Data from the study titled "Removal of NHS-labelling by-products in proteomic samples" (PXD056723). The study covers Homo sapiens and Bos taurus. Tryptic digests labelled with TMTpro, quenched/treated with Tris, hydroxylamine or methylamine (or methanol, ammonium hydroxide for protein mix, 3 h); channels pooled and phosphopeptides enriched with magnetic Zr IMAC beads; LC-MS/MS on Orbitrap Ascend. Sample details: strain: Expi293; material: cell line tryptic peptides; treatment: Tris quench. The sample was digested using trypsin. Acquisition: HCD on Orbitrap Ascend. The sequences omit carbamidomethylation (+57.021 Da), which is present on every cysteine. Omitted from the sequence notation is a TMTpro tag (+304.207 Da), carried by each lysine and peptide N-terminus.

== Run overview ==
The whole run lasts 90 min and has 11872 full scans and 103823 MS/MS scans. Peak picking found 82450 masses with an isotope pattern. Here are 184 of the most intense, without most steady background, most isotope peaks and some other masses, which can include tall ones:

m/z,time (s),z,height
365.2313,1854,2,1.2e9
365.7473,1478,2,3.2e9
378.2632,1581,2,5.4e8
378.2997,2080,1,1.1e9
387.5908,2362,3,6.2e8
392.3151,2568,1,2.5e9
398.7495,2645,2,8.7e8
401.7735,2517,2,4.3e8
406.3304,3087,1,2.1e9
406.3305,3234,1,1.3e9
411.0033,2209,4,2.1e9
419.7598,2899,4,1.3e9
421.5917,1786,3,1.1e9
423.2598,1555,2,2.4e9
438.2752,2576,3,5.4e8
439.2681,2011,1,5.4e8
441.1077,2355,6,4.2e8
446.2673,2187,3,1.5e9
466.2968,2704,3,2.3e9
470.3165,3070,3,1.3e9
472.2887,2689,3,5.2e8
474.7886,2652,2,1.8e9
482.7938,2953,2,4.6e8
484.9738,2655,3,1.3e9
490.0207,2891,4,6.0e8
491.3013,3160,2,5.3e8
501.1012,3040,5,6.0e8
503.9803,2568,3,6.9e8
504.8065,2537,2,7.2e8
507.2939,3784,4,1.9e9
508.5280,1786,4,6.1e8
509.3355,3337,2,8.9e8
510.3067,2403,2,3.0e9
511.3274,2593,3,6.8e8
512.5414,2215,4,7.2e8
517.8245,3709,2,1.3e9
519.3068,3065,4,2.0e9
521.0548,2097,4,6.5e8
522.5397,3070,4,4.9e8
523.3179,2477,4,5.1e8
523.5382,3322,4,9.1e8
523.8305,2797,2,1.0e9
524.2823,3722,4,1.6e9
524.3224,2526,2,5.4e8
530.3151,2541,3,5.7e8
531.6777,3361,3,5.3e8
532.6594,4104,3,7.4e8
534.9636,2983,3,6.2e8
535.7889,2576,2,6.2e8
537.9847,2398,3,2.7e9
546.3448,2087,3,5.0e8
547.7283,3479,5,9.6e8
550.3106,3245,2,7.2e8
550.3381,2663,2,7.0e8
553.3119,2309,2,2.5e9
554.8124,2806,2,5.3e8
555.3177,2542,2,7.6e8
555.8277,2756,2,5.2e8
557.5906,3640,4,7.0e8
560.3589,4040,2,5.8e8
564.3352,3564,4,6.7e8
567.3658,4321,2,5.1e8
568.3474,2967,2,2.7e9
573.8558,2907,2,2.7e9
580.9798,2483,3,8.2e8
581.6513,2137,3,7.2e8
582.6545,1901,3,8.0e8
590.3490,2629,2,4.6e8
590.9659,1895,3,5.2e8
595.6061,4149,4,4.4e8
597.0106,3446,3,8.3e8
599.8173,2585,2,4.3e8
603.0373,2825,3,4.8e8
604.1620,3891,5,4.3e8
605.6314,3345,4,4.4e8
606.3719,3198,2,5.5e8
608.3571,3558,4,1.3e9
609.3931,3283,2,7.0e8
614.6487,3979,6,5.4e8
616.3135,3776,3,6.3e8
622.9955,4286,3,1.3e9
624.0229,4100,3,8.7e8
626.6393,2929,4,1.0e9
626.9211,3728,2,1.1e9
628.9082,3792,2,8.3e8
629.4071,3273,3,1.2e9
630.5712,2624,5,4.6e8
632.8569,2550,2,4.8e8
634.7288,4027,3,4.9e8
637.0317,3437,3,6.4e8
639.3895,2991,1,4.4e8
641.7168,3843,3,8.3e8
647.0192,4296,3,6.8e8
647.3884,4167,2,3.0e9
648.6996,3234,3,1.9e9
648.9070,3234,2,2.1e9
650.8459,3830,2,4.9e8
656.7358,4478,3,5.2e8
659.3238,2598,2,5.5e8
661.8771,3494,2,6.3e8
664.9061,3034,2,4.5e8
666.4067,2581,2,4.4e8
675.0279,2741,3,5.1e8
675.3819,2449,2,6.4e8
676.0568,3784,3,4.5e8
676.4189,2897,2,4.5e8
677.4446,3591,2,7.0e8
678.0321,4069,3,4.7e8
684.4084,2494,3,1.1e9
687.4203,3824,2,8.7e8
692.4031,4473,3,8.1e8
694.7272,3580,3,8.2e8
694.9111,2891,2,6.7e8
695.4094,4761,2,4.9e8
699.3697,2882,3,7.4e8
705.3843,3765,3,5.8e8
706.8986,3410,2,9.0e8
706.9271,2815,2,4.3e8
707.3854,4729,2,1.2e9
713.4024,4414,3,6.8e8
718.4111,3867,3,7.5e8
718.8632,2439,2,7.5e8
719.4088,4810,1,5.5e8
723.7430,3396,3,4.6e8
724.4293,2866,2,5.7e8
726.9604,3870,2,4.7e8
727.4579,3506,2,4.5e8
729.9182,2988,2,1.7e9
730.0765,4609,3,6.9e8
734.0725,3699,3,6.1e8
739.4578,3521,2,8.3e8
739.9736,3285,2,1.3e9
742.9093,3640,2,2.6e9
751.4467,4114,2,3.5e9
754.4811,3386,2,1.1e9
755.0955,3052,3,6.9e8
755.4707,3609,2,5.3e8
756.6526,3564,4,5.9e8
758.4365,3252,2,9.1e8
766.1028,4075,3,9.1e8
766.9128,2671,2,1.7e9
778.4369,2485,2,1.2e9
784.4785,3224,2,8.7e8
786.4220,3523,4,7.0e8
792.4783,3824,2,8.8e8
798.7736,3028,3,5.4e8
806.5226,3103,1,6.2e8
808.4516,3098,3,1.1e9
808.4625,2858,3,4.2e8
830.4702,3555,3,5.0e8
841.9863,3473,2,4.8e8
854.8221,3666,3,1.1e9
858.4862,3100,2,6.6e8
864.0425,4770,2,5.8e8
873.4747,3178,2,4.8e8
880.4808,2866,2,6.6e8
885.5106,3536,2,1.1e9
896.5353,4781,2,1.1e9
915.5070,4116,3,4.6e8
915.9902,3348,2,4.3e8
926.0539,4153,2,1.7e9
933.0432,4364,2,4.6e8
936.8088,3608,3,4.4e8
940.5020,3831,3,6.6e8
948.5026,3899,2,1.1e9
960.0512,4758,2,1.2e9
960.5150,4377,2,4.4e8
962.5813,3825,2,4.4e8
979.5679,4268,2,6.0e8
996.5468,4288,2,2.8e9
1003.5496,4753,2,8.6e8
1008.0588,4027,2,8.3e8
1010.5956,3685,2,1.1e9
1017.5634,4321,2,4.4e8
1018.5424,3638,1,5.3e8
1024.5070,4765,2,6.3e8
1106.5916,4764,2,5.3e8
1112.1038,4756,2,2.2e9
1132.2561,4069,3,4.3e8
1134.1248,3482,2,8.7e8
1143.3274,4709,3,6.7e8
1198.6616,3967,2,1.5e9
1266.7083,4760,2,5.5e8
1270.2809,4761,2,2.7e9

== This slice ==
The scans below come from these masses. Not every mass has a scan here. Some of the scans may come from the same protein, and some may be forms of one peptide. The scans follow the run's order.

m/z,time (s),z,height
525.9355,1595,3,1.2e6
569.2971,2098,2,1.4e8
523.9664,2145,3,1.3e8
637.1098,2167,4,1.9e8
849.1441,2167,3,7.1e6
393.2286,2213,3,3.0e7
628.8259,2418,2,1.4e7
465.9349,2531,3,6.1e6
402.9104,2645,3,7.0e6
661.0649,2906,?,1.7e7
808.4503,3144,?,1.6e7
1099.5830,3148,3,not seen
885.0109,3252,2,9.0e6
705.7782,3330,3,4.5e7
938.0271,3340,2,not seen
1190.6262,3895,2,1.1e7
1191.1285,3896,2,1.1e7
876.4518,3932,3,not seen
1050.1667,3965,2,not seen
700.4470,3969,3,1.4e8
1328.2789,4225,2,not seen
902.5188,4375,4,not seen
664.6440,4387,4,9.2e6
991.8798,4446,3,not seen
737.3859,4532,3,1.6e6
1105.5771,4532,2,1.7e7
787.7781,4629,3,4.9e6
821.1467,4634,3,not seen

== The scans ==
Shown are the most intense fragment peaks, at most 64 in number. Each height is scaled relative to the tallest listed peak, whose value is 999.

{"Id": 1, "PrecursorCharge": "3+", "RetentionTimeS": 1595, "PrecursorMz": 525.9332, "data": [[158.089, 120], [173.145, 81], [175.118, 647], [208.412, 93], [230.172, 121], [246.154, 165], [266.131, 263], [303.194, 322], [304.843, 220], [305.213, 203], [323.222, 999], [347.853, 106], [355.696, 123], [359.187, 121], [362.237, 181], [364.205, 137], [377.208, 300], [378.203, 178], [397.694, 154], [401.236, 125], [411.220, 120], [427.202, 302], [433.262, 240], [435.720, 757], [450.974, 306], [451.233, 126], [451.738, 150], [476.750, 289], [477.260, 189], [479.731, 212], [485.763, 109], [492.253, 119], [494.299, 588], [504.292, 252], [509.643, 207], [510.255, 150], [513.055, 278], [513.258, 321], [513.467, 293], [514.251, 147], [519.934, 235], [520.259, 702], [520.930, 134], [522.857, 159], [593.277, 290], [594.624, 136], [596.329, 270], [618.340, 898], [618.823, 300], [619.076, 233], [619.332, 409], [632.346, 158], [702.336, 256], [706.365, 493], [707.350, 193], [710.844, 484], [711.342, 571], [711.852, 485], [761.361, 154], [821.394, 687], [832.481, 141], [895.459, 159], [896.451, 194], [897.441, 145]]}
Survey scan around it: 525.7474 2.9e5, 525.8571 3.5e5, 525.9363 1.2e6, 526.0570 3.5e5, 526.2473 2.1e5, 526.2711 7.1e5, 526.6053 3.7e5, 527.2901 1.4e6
Possible identities:
1. GAANHDLTDTTR - 0.99
Peak annotations: 158.089 y1-NH3, 175.118 y1, 305.213 intact tag, 362.237 b1, 377.208 y3, 378.203 b5++, 427.202 b6-NH3++, 433.262 b2, 435.720 b6++, 479.731 y8++, 492.253 b7++, 519.934 p-H2O+++, 520.259 p-NH3+++, 593.277 y5, 618.340 b4, 706.365 y6, 821.394 y7

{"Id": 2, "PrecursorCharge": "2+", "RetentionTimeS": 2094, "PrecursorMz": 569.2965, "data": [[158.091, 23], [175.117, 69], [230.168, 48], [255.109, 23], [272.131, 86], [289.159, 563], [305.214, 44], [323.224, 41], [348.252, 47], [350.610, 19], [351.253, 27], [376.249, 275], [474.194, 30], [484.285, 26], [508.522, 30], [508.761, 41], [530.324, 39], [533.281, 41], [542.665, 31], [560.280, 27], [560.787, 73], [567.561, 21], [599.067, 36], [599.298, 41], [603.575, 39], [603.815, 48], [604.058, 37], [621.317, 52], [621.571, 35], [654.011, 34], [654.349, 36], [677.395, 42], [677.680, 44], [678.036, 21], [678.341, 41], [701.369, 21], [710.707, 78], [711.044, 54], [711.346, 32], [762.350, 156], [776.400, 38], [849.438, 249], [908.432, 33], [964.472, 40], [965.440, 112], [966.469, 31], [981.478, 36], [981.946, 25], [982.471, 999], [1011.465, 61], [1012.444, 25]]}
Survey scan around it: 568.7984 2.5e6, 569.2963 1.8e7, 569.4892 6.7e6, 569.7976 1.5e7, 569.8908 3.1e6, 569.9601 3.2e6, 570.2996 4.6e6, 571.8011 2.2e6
Possible identities:
1. APGFGDNR - 0.95
Peak annotations: 158.091 y1-NH3, 175.117 y1, 272.131 y2-NH3, 289.159 y2, 305.214 intact tag, 348.252 a1, 376.249 b1, 474.194 internal PGFGD, 530.324 b3, 560.787 p-NH3++, 677.395 b4, 762.350 y7, 849.438 b6

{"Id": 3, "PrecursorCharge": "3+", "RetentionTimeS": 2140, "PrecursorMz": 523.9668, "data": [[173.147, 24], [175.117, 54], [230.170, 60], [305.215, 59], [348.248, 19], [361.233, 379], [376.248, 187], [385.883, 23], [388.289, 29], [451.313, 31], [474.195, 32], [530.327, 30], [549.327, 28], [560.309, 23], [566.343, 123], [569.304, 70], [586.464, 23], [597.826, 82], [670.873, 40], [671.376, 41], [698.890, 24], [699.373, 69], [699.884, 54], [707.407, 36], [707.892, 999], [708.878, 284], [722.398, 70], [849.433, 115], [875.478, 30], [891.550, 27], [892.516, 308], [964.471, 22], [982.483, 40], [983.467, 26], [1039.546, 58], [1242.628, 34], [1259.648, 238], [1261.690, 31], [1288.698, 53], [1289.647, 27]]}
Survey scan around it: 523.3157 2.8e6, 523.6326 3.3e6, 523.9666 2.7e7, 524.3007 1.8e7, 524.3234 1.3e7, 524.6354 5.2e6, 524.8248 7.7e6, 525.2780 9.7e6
Possible identities:
1. APGFGDNRK - 0.40
Peak annotations: 361.233 y3++, 376.248 b1, 451.313 y1, 474.195 internal PGFGD, 530.327 b3, 597.826 y8++, 849.433 b6

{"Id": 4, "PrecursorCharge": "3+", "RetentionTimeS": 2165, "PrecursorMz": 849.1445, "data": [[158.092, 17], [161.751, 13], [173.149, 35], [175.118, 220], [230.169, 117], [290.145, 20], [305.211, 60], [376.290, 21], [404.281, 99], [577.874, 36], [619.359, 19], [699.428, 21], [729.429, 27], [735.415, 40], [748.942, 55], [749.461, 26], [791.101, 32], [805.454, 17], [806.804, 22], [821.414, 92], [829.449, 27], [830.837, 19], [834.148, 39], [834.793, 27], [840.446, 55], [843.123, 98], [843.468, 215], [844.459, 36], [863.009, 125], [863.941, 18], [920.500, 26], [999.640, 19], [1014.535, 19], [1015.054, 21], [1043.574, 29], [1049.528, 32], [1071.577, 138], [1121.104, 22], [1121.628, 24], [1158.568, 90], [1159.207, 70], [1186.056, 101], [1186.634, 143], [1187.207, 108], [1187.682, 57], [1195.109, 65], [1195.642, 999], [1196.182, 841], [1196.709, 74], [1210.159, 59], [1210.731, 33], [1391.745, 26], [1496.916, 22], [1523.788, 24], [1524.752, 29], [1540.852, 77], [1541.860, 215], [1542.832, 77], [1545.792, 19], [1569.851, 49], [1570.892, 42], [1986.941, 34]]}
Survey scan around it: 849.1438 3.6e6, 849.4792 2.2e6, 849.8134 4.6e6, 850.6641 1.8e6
Possible identities:
1. VGGTSDVEVNEKKDR - 0.99
Peak annotations: 158.092 y1-NH3, 175.118 y1, 290.145 y2, 305.211 intact tag, 376.290 a1, 404.281 b1, 577.874 y4++, 619.359 b4, 699.428 y6++, 748.942 y7++, 821.414 b6, 843.468 p-NH3+++, 863.009 y9++, 920.500 b7, 1049.528 b8, 1071.577 y14++, 1496.916 y7

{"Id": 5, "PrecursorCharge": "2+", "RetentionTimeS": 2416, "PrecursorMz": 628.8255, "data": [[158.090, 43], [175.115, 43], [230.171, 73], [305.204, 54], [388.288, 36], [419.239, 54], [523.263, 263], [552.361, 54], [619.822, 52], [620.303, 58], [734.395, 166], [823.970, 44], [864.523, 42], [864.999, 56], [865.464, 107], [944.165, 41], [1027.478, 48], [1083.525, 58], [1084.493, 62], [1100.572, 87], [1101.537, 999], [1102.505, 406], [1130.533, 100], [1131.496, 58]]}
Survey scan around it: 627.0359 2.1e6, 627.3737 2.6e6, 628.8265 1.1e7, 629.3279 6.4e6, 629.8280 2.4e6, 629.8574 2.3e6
Possible identities: no reliable match

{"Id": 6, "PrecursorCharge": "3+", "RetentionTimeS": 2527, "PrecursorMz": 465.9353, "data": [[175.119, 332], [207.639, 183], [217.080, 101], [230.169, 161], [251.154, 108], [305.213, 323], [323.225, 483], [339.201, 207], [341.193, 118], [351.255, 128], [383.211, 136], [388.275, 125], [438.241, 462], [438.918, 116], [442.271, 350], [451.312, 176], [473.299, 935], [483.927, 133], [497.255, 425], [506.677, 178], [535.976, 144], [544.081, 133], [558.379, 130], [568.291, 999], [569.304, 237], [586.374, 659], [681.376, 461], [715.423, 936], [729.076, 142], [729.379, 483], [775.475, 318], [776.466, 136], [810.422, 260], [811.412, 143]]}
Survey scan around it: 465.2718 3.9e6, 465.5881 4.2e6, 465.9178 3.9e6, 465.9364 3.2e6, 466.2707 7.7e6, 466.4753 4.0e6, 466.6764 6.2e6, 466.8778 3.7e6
Possible identities:
1. PALEIANAHR - 0.99
Peak annotations: 175.119 y1, 305.213 intact tag, 341.193 y6++, 383.211 y3, 473.299 b2, 497.255 y4, 568.291 y5, 681.376 y6, 715.423 b4, 810.422 y7

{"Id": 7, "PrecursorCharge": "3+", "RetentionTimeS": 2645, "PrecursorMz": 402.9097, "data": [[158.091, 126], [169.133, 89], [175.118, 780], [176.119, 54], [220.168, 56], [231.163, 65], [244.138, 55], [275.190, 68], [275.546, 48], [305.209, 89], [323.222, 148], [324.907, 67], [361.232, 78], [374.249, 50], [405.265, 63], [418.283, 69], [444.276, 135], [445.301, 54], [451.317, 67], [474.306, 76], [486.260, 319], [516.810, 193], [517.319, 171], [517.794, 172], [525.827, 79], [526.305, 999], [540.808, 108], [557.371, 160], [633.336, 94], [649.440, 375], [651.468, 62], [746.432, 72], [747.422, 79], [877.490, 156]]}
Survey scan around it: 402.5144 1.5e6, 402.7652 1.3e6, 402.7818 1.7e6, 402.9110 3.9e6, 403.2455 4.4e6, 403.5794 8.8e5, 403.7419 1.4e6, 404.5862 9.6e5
Possible identities:
1. RLFPVDR - 0.60
Peak annotations: 158.091 y1-NH3, 175.118 y1, 231.163 b1++, 361.232 b3++, 486.260 y4, 516.810 b6++, 557.371 b2-NH3, 633.336 y5, 746.432 y6

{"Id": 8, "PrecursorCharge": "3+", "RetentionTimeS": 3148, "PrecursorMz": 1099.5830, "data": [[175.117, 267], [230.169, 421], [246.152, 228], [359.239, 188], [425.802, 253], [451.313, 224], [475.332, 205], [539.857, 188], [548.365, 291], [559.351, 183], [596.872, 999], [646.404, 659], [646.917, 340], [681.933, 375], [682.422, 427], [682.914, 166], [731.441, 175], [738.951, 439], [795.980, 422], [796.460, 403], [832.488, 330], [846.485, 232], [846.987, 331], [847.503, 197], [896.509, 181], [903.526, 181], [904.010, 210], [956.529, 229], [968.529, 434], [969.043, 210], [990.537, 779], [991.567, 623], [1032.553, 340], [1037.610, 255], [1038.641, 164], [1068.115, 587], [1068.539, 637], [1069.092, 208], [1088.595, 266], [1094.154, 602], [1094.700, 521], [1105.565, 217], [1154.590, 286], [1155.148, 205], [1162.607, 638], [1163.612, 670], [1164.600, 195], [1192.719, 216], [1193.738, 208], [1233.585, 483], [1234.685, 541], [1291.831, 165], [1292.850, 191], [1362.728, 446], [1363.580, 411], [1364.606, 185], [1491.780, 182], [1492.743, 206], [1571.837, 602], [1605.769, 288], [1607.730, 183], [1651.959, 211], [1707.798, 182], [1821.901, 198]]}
Possible identities:
1. KLVQDVANNTNEEAGDGTTTATVLAR - 0.99
Peak annotations: 175.117 y1, 246.152 y2, 359.239 y3, 425.802 b2++, 475.332 b3++, 559.351 y5, 596.872 b5++, 646.404 b6++, 681.933 b7++, 731.441 y7, 738.951 b8++, 795.980 b9++, 832.488 y8, 846.485 b10++, 846.987 b10++ 13C, 903.526 b11++, 990.537 y10, 1032.553 b13++, 1105.565 y11, 1162.607 y12, 1163.612 y12 13C, 1291.831 b6, 1605.769 y16

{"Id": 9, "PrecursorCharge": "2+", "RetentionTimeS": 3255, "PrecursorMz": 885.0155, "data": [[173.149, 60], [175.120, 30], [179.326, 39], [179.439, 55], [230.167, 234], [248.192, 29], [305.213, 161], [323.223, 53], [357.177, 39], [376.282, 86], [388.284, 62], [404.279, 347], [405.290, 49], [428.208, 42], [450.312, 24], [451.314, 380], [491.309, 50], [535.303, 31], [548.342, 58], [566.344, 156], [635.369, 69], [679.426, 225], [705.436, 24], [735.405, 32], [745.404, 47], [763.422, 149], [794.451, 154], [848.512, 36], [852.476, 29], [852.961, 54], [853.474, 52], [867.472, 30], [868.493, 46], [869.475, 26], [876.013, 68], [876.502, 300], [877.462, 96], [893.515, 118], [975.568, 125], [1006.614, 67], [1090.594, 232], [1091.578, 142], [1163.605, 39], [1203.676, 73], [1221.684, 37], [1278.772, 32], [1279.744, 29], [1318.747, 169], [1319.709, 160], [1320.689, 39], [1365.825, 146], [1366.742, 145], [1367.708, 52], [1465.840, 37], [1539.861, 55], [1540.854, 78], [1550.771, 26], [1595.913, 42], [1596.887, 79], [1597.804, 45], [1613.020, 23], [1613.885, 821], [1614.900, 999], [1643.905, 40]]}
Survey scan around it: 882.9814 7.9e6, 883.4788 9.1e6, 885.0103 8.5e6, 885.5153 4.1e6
Possible identities:
1. VSGSQIVDIDK - 0.99
Peak annotations: 305.213 intact tag, 376.282 a1, 404.279 b1, 451.314 y1, 491.309 b2, 548.342 b3, 566.344 y2, 635.369 b4, 679.426 y3, 745.404 b5-H2O, 763.422 b5, 794.451 y4, 848.512 a6, 876.013 p-H2O++, 876.502 b6, 893.515 y5, 975.568 b7, 1006.614 y6, 1090.594 b8, 1203.676 b9, 1221.684 y8

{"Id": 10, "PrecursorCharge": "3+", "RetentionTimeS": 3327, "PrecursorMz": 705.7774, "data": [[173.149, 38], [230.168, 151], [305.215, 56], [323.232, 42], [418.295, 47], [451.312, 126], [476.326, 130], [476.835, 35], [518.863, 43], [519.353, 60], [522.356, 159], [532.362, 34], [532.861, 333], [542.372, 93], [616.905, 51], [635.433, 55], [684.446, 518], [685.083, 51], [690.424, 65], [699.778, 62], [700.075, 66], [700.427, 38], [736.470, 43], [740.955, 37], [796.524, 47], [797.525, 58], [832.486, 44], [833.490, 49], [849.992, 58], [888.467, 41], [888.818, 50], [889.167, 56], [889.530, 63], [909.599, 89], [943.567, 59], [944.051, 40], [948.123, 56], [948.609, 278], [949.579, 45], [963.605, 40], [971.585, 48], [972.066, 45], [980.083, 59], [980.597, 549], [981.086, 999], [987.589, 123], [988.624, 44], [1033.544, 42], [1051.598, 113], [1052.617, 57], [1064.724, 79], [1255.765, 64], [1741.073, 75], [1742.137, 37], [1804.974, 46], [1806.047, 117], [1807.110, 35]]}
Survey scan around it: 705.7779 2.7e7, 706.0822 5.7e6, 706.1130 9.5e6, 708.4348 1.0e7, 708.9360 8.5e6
Possible identities:
1. TLKIPAM[Oxidation]TIAK - 0.98
Peak annotations: 451.312 y1, 476.326 b3++, 519.353 b2, 522.356 y2, 532.861 b4++, 616.905 b6++, 635.433 y3, 684.446 p-CH4SO+++, 690.424 b7++, 699.778 p-H2O+++, 736.470 y4, 740.955 b8++, 1051.598 y7, 1064.724 b4

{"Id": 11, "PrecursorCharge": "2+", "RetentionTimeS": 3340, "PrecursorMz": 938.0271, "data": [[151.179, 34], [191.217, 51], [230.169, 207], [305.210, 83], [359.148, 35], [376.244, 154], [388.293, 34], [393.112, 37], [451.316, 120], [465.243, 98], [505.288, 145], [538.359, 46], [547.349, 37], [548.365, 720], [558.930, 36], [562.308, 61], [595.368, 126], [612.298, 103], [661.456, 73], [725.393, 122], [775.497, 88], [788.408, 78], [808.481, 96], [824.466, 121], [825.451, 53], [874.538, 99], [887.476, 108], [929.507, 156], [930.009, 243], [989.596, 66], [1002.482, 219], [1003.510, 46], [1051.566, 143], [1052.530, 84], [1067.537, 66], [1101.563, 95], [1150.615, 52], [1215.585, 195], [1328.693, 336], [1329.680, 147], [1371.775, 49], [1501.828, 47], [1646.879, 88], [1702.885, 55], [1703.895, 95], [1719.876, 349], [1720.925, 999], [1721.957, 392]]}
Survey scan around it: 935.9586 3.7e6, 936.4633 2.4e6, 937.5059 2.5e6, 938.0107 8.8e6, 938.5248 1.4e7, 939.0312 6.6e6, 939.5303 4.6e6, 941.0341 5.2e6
Possible identities:
1. AEGPEVNVNLPK - 0.90
Peak annotations: 305.210 intact tag, 376.244 b1, 451.316 y1, 505.288 b2, 548.365 y2, 562.308 b3, 661.456 y3, 775.497 y4, 788.408 b5, 887.476 b6, 929.507 p-NH3++, 930.009 p-NH3++ 13C

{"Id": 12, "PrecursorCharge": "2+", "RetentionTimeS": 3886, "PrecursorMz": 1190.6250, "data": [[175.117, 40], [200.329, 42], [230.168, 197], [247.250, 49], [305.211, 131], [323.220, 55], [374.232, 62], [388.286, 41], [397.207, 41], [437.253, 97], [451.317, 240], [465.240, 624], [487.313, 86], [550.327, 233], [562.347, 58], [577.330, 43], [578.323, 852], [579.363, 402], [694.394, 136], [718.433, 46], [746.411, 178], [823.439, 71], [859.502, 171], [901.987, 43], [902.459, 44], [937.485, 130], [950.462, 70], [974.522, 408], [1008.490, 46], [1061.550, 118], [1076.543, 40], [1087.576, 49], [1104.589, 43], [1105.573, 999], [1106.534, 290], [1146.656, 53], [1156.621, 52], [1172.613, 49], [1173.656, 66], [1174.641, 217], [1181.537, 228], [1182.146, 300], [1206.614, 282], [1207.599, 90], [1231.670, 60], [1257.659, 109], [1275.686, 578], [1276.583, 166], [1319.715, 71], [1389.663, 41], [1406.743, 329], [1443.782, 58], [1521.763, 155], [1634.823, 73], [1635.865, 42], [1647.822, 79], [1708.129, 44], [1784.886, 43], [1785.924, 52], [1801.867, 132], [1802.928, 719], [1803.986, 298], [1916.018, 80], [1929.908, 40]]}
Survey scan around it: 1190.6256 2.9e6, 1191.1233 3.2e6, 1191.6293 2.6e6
Possible identities:
1. CIPALDSLTPANEDQK - 0.99
Peak annotations: 305.211 intact tag, 397.207 internal PALD, 437.253 a1, 451.317 y1, 465.240 b1, 550.327 a2, 562.347 y2-NH3, 578.323 b2, 579.363 y2, 694.394 y3, 746.411 b4, 823.439 y4, 859.502 b5, 901.987 y14++, 937.485 y5, 974.522 b6, 1061.550 b7, 1087.576 y7-H2O, 1105.573 y7, 1156.621 b8-H2O, 1174.641 b8, 1206.614 y8, 1257.659 b9-H2O, 1275.686 b9, 1319.715 y9, 1406.743 y10, 1443.782 b11, 1521.763 y11, 1634.823 y12, 1784.886 b14-NH3, 1785.924 y14-NH3, 1801.867 b14, 1802.928 y14, 1916.018 y15, 1929.908 b15

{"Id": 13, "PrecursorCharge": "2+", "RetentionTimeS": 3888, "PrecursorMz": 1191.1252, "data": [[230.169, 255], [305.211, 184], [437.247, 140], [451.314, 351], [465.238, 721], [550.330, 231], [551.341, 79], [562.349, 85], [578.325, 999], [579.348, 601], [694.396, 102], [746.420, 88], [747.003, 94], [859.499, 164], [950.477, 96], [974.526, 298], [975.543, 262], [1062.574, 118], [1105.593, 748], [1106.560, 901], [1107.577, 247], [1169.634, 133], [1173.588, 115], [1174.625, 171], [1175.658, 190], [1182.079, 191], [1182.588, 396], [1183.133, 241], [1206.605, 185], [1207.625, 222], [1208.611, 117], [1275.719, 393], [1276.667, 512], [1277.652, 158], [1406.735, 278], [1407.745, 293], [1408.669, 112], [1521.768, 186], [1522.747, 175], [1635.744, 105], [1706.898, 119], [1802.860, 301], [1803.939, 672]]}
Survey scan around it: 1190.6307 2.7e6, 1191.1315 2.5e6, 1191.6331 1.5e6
Possible identities:
1. CIPALDSLTPANEDQK at M+1 - 0.45
2. CIPALDSLTPAN[Deamidated]EDQK - 0.20
Either deamidation, or the instrument picked a heavier isotope.
Peak annotations (first sequence): 305.211 intact tag, 437.247 a1, 451.314 y1, 465.238 b1, 550.330 a2, 562.349 y2-NH3, 578.325 b2, 694.396 y3, 746.420 b4, 859.499 b5, 974.526 b6, 1105.593 y7, 1174.625 b8, 1206.605 y8, 1275.719 b9, 1406.735 y10, 1407.745 y10 13C, 1521.768 y11

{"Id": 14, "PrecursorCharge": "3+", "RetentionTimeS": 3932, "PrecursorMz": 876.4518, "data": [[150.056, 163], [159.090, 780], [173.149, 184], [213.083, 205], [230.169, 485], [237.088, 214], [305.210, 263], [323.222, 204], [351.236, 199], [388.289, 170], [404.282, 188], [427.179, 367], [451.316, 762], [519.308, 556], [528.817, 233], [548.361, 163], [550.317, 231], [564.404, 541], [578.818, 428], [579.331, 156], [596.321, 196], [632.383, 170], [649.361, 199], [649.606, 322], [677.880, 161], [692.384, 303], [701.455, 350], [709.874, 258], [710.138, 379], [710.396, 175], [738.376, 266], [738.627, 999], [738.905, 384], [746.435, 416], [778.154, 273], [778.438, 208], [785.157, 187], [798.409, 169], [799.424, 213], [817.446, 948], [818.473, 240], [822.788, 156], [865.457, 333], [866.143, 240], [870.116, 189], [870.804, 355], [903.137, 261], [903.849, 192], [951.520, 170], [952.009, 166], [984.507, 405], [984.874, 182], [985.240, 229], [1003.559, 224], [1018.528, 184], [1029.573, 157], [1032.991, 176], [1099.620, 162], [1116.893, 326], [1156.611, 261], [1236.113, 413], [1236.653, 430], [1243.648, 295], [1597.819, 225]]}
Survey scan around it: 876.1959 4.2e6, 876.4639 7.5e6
Possible identities:
1. VDIDAPDVDVQGPDWHLK - 0.90
Peak annotations: 159.090 imm(W), 351.236 y3++, 404.282 b1, 427.179 internal PDVD, 451.316 y1, 519.308 b2, 550.317 y6++, 564.404 y2, 578.818 y7++, 632.383 b3, 692.384 y9++, 701.455 y3, 799.424 y11++, 818.473 b5, 870.804 p-NH3+++, 1099.620 y6

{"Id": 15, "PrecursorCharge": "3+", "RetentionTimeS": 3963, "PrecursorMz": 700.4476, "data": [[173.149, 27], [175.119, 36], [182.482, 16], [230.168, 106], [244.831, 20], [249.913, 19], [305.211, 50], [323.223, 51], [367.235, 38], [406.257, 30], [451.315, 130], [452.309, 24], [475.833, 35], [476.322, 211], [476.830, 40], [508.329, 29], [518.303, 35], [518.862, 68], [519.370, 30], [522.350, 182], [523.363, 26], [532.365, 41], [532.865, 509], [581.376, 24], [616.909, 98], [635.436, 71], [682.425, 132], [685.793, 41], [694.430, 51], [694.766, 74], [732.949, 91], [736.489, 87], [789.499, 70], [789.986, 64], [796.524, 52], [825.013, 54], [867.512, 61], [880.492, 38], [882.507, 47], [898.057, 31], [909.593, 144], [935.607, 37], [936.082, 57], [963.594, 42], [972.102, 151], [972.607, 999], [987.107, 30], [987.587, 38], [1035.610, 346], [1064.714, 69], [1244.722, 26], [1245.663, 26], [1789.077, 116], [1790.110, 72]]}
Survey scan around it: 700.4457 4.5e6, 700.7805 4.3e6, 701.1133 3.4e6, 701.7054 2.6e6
Compared with scan 10, the neutral mass is about 15.99 Da lighter. The peaks in common include scan 10's b3++, b4, b4++, b6++, y1, y2 and y3. Moved by the same mass, divided by the ion's charge: that scan's b7++ to 682.425, b8++ to 732.949, y7 to 1035.610.
Possible identities:
1. TLKIPAMTIAK - 0.99
Peak annotations: 305.211 intact tag, 406.257 b1, 451.315 y1, 476.322 b3++, 518.303 y7++, 522.350 y2, 532.865 b4++, 616.909 b6++, 635.436 y3, 682.425 b7++, 694.430 p-H2O+++, 694.766 p-NH3+++, 732.949 b8++, 736.489 y4, 789.499 b9++, 825.013 b10++, 867.512 y5, 1035.610 y7, 1064.714 b4

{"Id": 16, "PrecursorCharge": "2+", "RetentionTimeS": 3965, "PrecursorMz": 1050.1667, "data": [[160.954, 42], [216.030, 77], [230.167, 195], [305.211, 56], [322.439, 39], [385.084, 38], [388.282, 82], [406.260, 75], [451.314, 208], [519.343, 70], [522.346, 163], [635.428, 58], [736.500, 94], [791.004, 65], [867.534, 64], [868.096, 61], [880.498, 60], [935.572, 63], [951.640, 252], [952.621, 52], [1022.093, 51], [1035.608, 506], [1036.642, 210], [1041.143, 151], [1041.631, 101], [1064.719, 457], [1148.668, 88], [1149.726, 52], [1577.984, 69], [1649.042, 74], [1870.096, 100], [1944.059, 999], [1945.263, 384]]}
The same neutral mass as scan 15, in a different charge state and at about the same time. Recurring here: scan 15's b1, b4, y1, y2, y3, y4 and y7.
Possible identities:
1. TLKIPAMTIAK - 0.99
Peak annotations: 305.211 intact tag, 406.260 b1, 451.314 y1, 519.343 b2, 522.346 y2, 635.428 y3, 736.500 y4, 791.004 y9++, 867.534 y5, 951.640 b3, 1035.608 y7, 1041.143 p-H2O++, 1064.719 b4, 1577.984 b9, 1649.042 b10

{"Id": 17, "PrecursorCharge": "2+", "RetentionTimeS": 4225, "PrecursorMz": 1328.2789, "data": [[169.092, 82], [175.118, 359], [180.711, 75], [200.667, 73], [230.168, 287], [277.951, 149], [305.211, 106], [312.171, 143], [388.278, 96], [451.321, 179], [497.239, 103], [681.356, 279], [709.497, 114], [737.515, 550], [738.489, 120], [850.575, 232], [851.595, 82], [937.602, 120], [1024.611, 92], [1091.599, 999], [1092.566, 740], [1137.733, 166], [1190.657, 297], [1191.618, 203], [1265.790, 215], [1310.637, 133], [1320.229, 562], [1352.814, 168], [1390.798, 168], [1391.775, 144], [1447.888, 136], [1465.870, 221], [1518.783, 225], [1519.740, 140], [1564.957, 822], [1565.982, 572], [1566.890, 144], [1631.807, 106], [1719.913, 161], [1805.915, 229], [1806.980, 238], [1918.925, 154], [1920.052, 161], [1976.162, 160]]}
Possible identities:
1. KISSIQSIVPALEIANAHR - 0.90
Peak annotations: 175.118 y1, 305.211 intact tag, 312.171 y2, 737.515 b1, 1091.599 y10, 1137.733 b5, 1190.657 y11, 1265.790 b6, 1352.814 b7, 1390.798 y13, 1447.888 b8-H2O, 1564.957 b9

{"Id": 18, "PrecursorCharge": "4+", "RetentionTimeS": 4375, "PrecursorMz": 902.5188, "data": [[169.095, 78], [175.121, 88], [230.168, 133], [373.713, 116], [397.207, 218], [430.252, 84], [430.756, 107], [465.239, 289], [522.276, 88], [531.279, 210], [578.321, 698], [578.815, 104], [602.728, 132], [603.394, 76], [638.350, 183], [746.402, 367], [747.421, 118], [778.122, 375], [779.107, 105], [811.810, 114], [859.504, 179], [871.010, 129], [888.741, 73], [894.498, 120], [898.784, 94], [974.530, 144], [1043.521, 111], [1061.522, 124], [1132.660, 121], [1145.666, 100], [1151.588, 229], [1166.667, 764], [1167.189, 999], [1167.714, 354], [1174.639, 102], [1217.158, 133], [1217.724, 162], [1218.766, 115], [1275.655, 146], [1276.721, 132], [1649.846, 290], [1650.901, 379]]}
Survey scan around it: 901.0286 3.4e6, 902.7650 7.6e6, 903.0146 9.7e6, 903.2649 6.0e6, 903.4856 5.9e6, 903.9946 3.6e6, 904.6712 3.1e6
Compared with scan 12, this peptide measures about 1226.81 Da heavier. The peaks in common include scan 12's b1, b2, b4, b5, b6 and b8.
Possible identities:
1. CIPALDSLTPANEDQKIGIEIIKR - 0.90
Peak annotations: 175.121 y1, 397.207 internal PALD, 465.239 b1, 578.321 b2, 602.728 y10+++, 746.402 b4, 778.122 y15+++, 811.810 y16+++, 859.504 b5, 974.530 b6, 1166.667 y15++, 1174.639 b8

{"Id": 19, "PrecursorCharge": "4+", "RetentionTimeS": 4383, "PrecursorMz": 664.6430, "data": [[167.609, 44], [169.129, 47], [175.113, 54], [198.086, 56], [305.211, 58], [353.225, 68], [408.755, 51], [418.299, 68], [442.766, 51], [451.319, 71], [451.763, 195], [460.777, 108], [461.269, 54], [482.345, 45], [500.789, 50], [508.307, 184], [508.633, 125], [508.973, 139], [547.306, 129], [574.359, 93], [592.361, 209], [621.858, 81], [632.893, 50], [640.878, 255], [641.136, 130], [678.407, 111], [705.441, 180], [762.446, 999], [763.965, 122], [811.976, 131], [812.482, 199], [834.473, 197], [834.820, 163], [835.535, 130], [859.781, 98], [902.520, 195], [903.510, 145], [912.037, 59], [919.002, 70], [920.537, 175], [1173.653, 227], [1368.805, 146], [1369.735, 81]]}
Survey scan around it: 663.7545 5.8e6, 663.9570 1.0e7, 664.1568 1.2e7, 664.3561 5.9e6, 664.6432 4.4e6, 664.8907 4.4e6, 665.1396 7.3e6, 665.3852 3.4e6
Possible identities:
1. ISSIQSIVPALEIANAHRK - 0.99
Peak annotations: 305.211 intact tag, 418.299 b1, 451.319 y1, 500.789 y6++, 508.633 y11+++, 574.359 b3-H2O, 592.361 b3, 621.858 y8++, 678.407 y9++, 705.441 b4, 762.446 y11++, 811.976 y12++, 812.482 y12++ 13C, 902.520 b6-H2O, 903.510 b6-NH3, 912.037 y14++, 920.537 b6

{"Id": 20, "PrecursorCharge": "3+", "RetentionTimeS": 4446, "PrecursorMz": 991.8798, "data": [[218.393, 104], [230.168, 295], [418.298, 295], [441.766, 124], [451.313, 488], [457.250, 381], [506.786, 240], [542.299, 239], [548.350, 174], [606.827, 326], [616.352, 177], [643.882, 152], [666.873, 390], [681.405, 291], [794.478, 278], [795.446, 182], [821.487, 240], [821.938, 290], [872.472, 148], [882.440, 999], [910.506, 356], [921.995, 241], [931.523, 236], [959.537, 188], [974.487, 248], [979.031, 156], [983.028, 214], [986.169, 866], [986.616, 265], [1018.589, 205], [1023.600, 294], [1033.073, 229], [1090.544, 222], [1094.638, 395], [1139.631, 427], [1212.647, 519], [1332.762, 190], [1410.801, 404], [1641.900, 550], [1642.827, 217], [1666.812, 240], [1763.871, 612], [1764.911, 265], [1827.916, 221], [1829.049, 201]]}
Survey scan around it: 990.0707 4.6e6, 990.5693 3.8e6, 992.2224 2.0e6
Possible identities:
1. LTLYDIAHTPGVAADLSHIETK - 0.90
Peak annotations: 418.298 b1, 451.313 y1, 616.352 b8++, 666.873 b9++, 681.405 y3, 910.506 b5, 921.995 b15++, 1018.589 y6, 1023.600 b6, 1094.638 b7, 1332.762 b9, 1641.900 y13

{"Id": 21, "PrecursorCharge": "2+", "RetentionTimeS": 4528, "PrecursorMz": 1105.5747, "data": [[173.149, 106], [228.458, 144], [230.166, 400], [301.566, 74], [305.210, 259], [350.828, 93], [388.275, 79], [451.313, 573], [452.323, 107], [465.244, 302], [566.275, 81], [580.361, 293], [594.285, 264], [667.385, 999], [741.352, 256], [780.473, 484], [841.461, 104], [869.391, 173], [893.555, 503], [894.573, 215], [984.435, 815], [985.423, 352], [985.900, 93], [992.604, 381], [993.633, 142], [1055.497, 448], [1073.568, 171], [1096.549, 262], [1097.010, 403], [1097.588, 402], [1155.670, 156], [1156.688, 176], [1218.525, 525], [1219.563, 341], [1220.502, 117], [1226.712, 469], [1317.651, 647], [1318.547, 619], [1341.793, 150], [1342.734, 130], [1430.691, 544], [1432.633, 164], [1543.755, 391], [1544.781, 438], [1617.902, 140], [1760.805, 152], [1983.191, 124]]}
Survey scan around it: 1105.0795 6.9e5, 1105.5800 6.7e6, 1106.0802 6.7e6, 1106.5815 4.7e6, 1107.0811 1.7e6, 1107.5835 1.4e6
Possible identities:
1. CEFQDAYVLLSEK - 0.99
Peak annotations: 305.210 intact tag, 451.313 y1, 465.244 b1, 580.361 y2, 594.285 b2, 667.385 y3, 741.352 b3, 780.473 y4, 893.555 y5, 984.435 b5, 1055.497 b6, 1155.670 y7, 1218.525 b7, 1226.712 y8, 1430.691 b9, 1543.755 b10

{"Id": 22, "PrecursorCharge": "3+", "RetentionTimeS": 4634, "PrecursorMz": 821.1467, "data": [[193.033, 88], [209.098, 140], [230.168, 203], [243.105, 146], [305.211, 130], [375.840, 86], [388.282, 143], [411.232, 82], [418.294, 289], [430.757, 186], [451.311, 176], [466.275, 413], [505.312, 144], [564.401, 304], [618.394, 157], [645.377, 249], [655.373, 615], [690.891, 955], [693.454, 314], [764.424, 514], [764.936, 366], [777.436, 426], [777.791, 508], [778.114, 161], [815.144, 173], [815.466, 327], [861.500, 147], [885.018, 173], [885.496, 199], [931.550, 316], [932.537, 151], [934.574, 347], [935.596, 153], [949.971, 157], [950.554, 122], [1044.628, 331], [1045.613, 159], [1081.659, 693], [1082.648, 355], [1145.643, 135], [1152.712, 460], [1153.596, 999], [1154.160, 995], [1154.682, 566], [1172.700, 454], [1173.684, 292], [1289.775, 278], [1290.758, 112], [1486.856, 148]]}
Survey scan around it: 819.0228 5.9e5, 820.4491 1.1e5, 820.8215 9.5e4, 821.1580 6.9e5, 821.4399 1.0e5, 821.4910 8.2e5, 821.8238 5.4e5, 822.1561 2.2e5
Possible identities:
1. ISINQALQHAFIQEKI - 0.99
Peak annotations: 243.105 internal NQ, 305.211 intact tag, 418.294 b1, 564.401 y2, 645.377 y8++, 655.373 b9++, 690.891 b10++, 693.454 y3, 764.424 b11++, 815.144 p-H2O+++, 815.466 p-NH3+++, 885.018 b13++, 931.550 b6, 934.574 y5, 1044.628 b7, 1081.659 y6, 1152.712 y7, 1154.682 b8-H2O, 1172.700 b8, 1289.775 y8

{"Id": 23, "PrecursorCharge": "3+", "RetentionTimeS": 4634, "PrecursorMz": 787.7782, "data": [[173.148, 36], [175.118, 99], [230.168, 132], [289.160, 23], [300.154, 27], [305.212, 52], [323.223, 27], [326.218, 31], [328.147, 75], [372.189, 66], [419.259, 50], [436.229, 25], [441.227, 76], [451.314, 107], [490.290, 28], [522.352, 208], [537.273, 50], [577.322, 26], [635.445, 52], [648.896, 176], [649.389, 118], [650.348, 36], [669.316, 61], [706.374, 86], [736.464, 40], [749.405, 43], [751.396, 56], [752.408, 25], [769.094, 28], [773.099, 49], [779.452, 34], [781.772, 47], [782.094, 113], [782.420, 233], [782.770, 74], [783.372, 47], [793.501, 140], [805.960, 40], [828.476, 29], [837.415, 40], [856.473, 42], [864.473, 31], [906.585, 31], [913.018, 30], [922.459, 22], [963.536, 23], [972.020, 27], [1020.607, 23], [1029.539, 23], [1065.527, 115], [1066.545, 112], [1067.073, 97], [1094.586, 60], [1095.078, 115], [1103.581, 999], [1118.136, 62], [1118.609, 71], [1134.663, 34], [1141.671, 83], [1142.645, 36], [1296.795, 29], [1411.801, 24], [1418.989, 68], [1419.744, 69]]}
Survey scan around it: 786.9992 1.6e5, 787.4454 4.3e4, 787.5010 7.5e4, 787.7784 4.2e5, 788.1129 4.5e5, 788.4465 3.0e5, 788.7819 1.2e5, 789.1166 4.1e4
Possible identities:
1. NASEMIDKLTLTFNR - 0.90
Peak annotations: 175.118 y1, 289.160 y2, 305.212 intact tag, 419.259 b1, 436.229 y3, 490.290 b2, 537.273 y4, 577.322 b3, 648.896 y8++, 650.348 y5, 706.374 b4, 749.405 b8++, 751.396 y6, 781.772 p-H2O+++, 782.094 p-NH3+++, 805.960 b9++, 828.476 y11++, 837.415 b5, 856.473 b10++, 864.473 y7, 913.018 b11++, 963.536 b12++, 972.020 y14++, 1065.527 b7, 1296.795 y8, 1411.801 y9

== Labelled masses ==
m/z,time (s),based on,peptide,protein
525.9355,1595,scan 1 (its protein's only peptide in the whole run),GAANHDLTDTTR,LRCH3 (rests on one peptide)
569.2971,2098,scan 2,APGFGDNR,HSPD1
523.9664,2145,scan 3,APGFGDNRK (only a guess),"HSPD1, if the peptide is right"
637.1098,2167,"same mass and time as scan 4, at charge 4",VGGTSDVEVNEKKDR,HSPD1
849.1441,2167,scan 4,VGGTSDVEVNEKKDR,HSPD1
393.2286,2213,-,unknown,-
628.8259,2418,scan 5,unknown,-
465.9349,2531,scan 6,PALEIANAHR,HSPD1
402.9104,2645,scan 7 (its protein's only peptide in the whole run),RLFPVDR (uncertain),"ALG6, if the peptide is right (rests on one peptide)"
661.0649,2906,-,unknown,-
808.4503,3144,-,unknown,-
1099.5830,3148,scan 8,KLVQDVANNTNEEAGDGTTTATVLAR,HSPD1
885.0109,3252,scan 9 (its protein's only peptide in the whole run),VSGSQIVDIDK,GABARAPL2 (rests on one peptide)
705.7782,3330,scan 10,TLKIPAM[Oxidation]TIAK,HSPD1
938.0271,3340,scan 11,AEGPEVNVNLPK,AHNAK
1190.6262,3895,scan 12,CIPALDSLTPANEDQK,HSPD1
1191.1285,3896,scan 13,CIPALDSLTPANEDQK at M+1 (only a guess),"HSPD1, if the peptide is right"
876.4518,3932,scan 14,VDIDAPDVDVQGPDWHLK,AHNAK
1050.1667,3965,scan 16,TLKIPAMTIAK,HSPD1
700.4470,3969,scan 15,TLKIPAMTIAK,HSPD1
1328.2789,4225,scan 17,KISSIQSIVPALEIANAHR,HSPD1
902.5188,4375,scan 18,CIPALDSLTPANEDQKIGIEIIKR,HSPD1
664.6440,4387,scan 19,ISSIQSIVPALEIANAHRK,HSPD1
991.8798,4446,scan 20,LTLYDIAHTPGVAADLSHIETK,MDH2
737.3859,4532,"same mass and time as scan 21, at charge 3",CEFQDAYVLLSEK,HSPD1
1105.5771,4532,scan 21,CEFQDAYVLLSEK,HSPD1
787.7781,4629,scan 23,NASEMIDKLTLTFNR,ATP5F1C
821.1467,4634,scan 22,ISINQALQHAFIQEKI,PRP4K

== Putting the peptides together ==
- Scans 2, 4, 6, 8, 10, 12, 15, 16, 17, 18, 19 and 21: 10 peptides of 60 kDa heat shock protein, mitochondrial (HSPD1, P10809). These scans cover residues 96-121, 237-269, 302-309, 406-420 and 447-481 of its 573 residues. Scans 3 and 13 may belong here too.
- Scans 11 and 14: 2 peptides of AHNAK nucleoprotein (AHNAK, A0A3Q1NE82, Bos taurus). These scans cover residues 766-777 and 3656-3673 of its 5640 residues.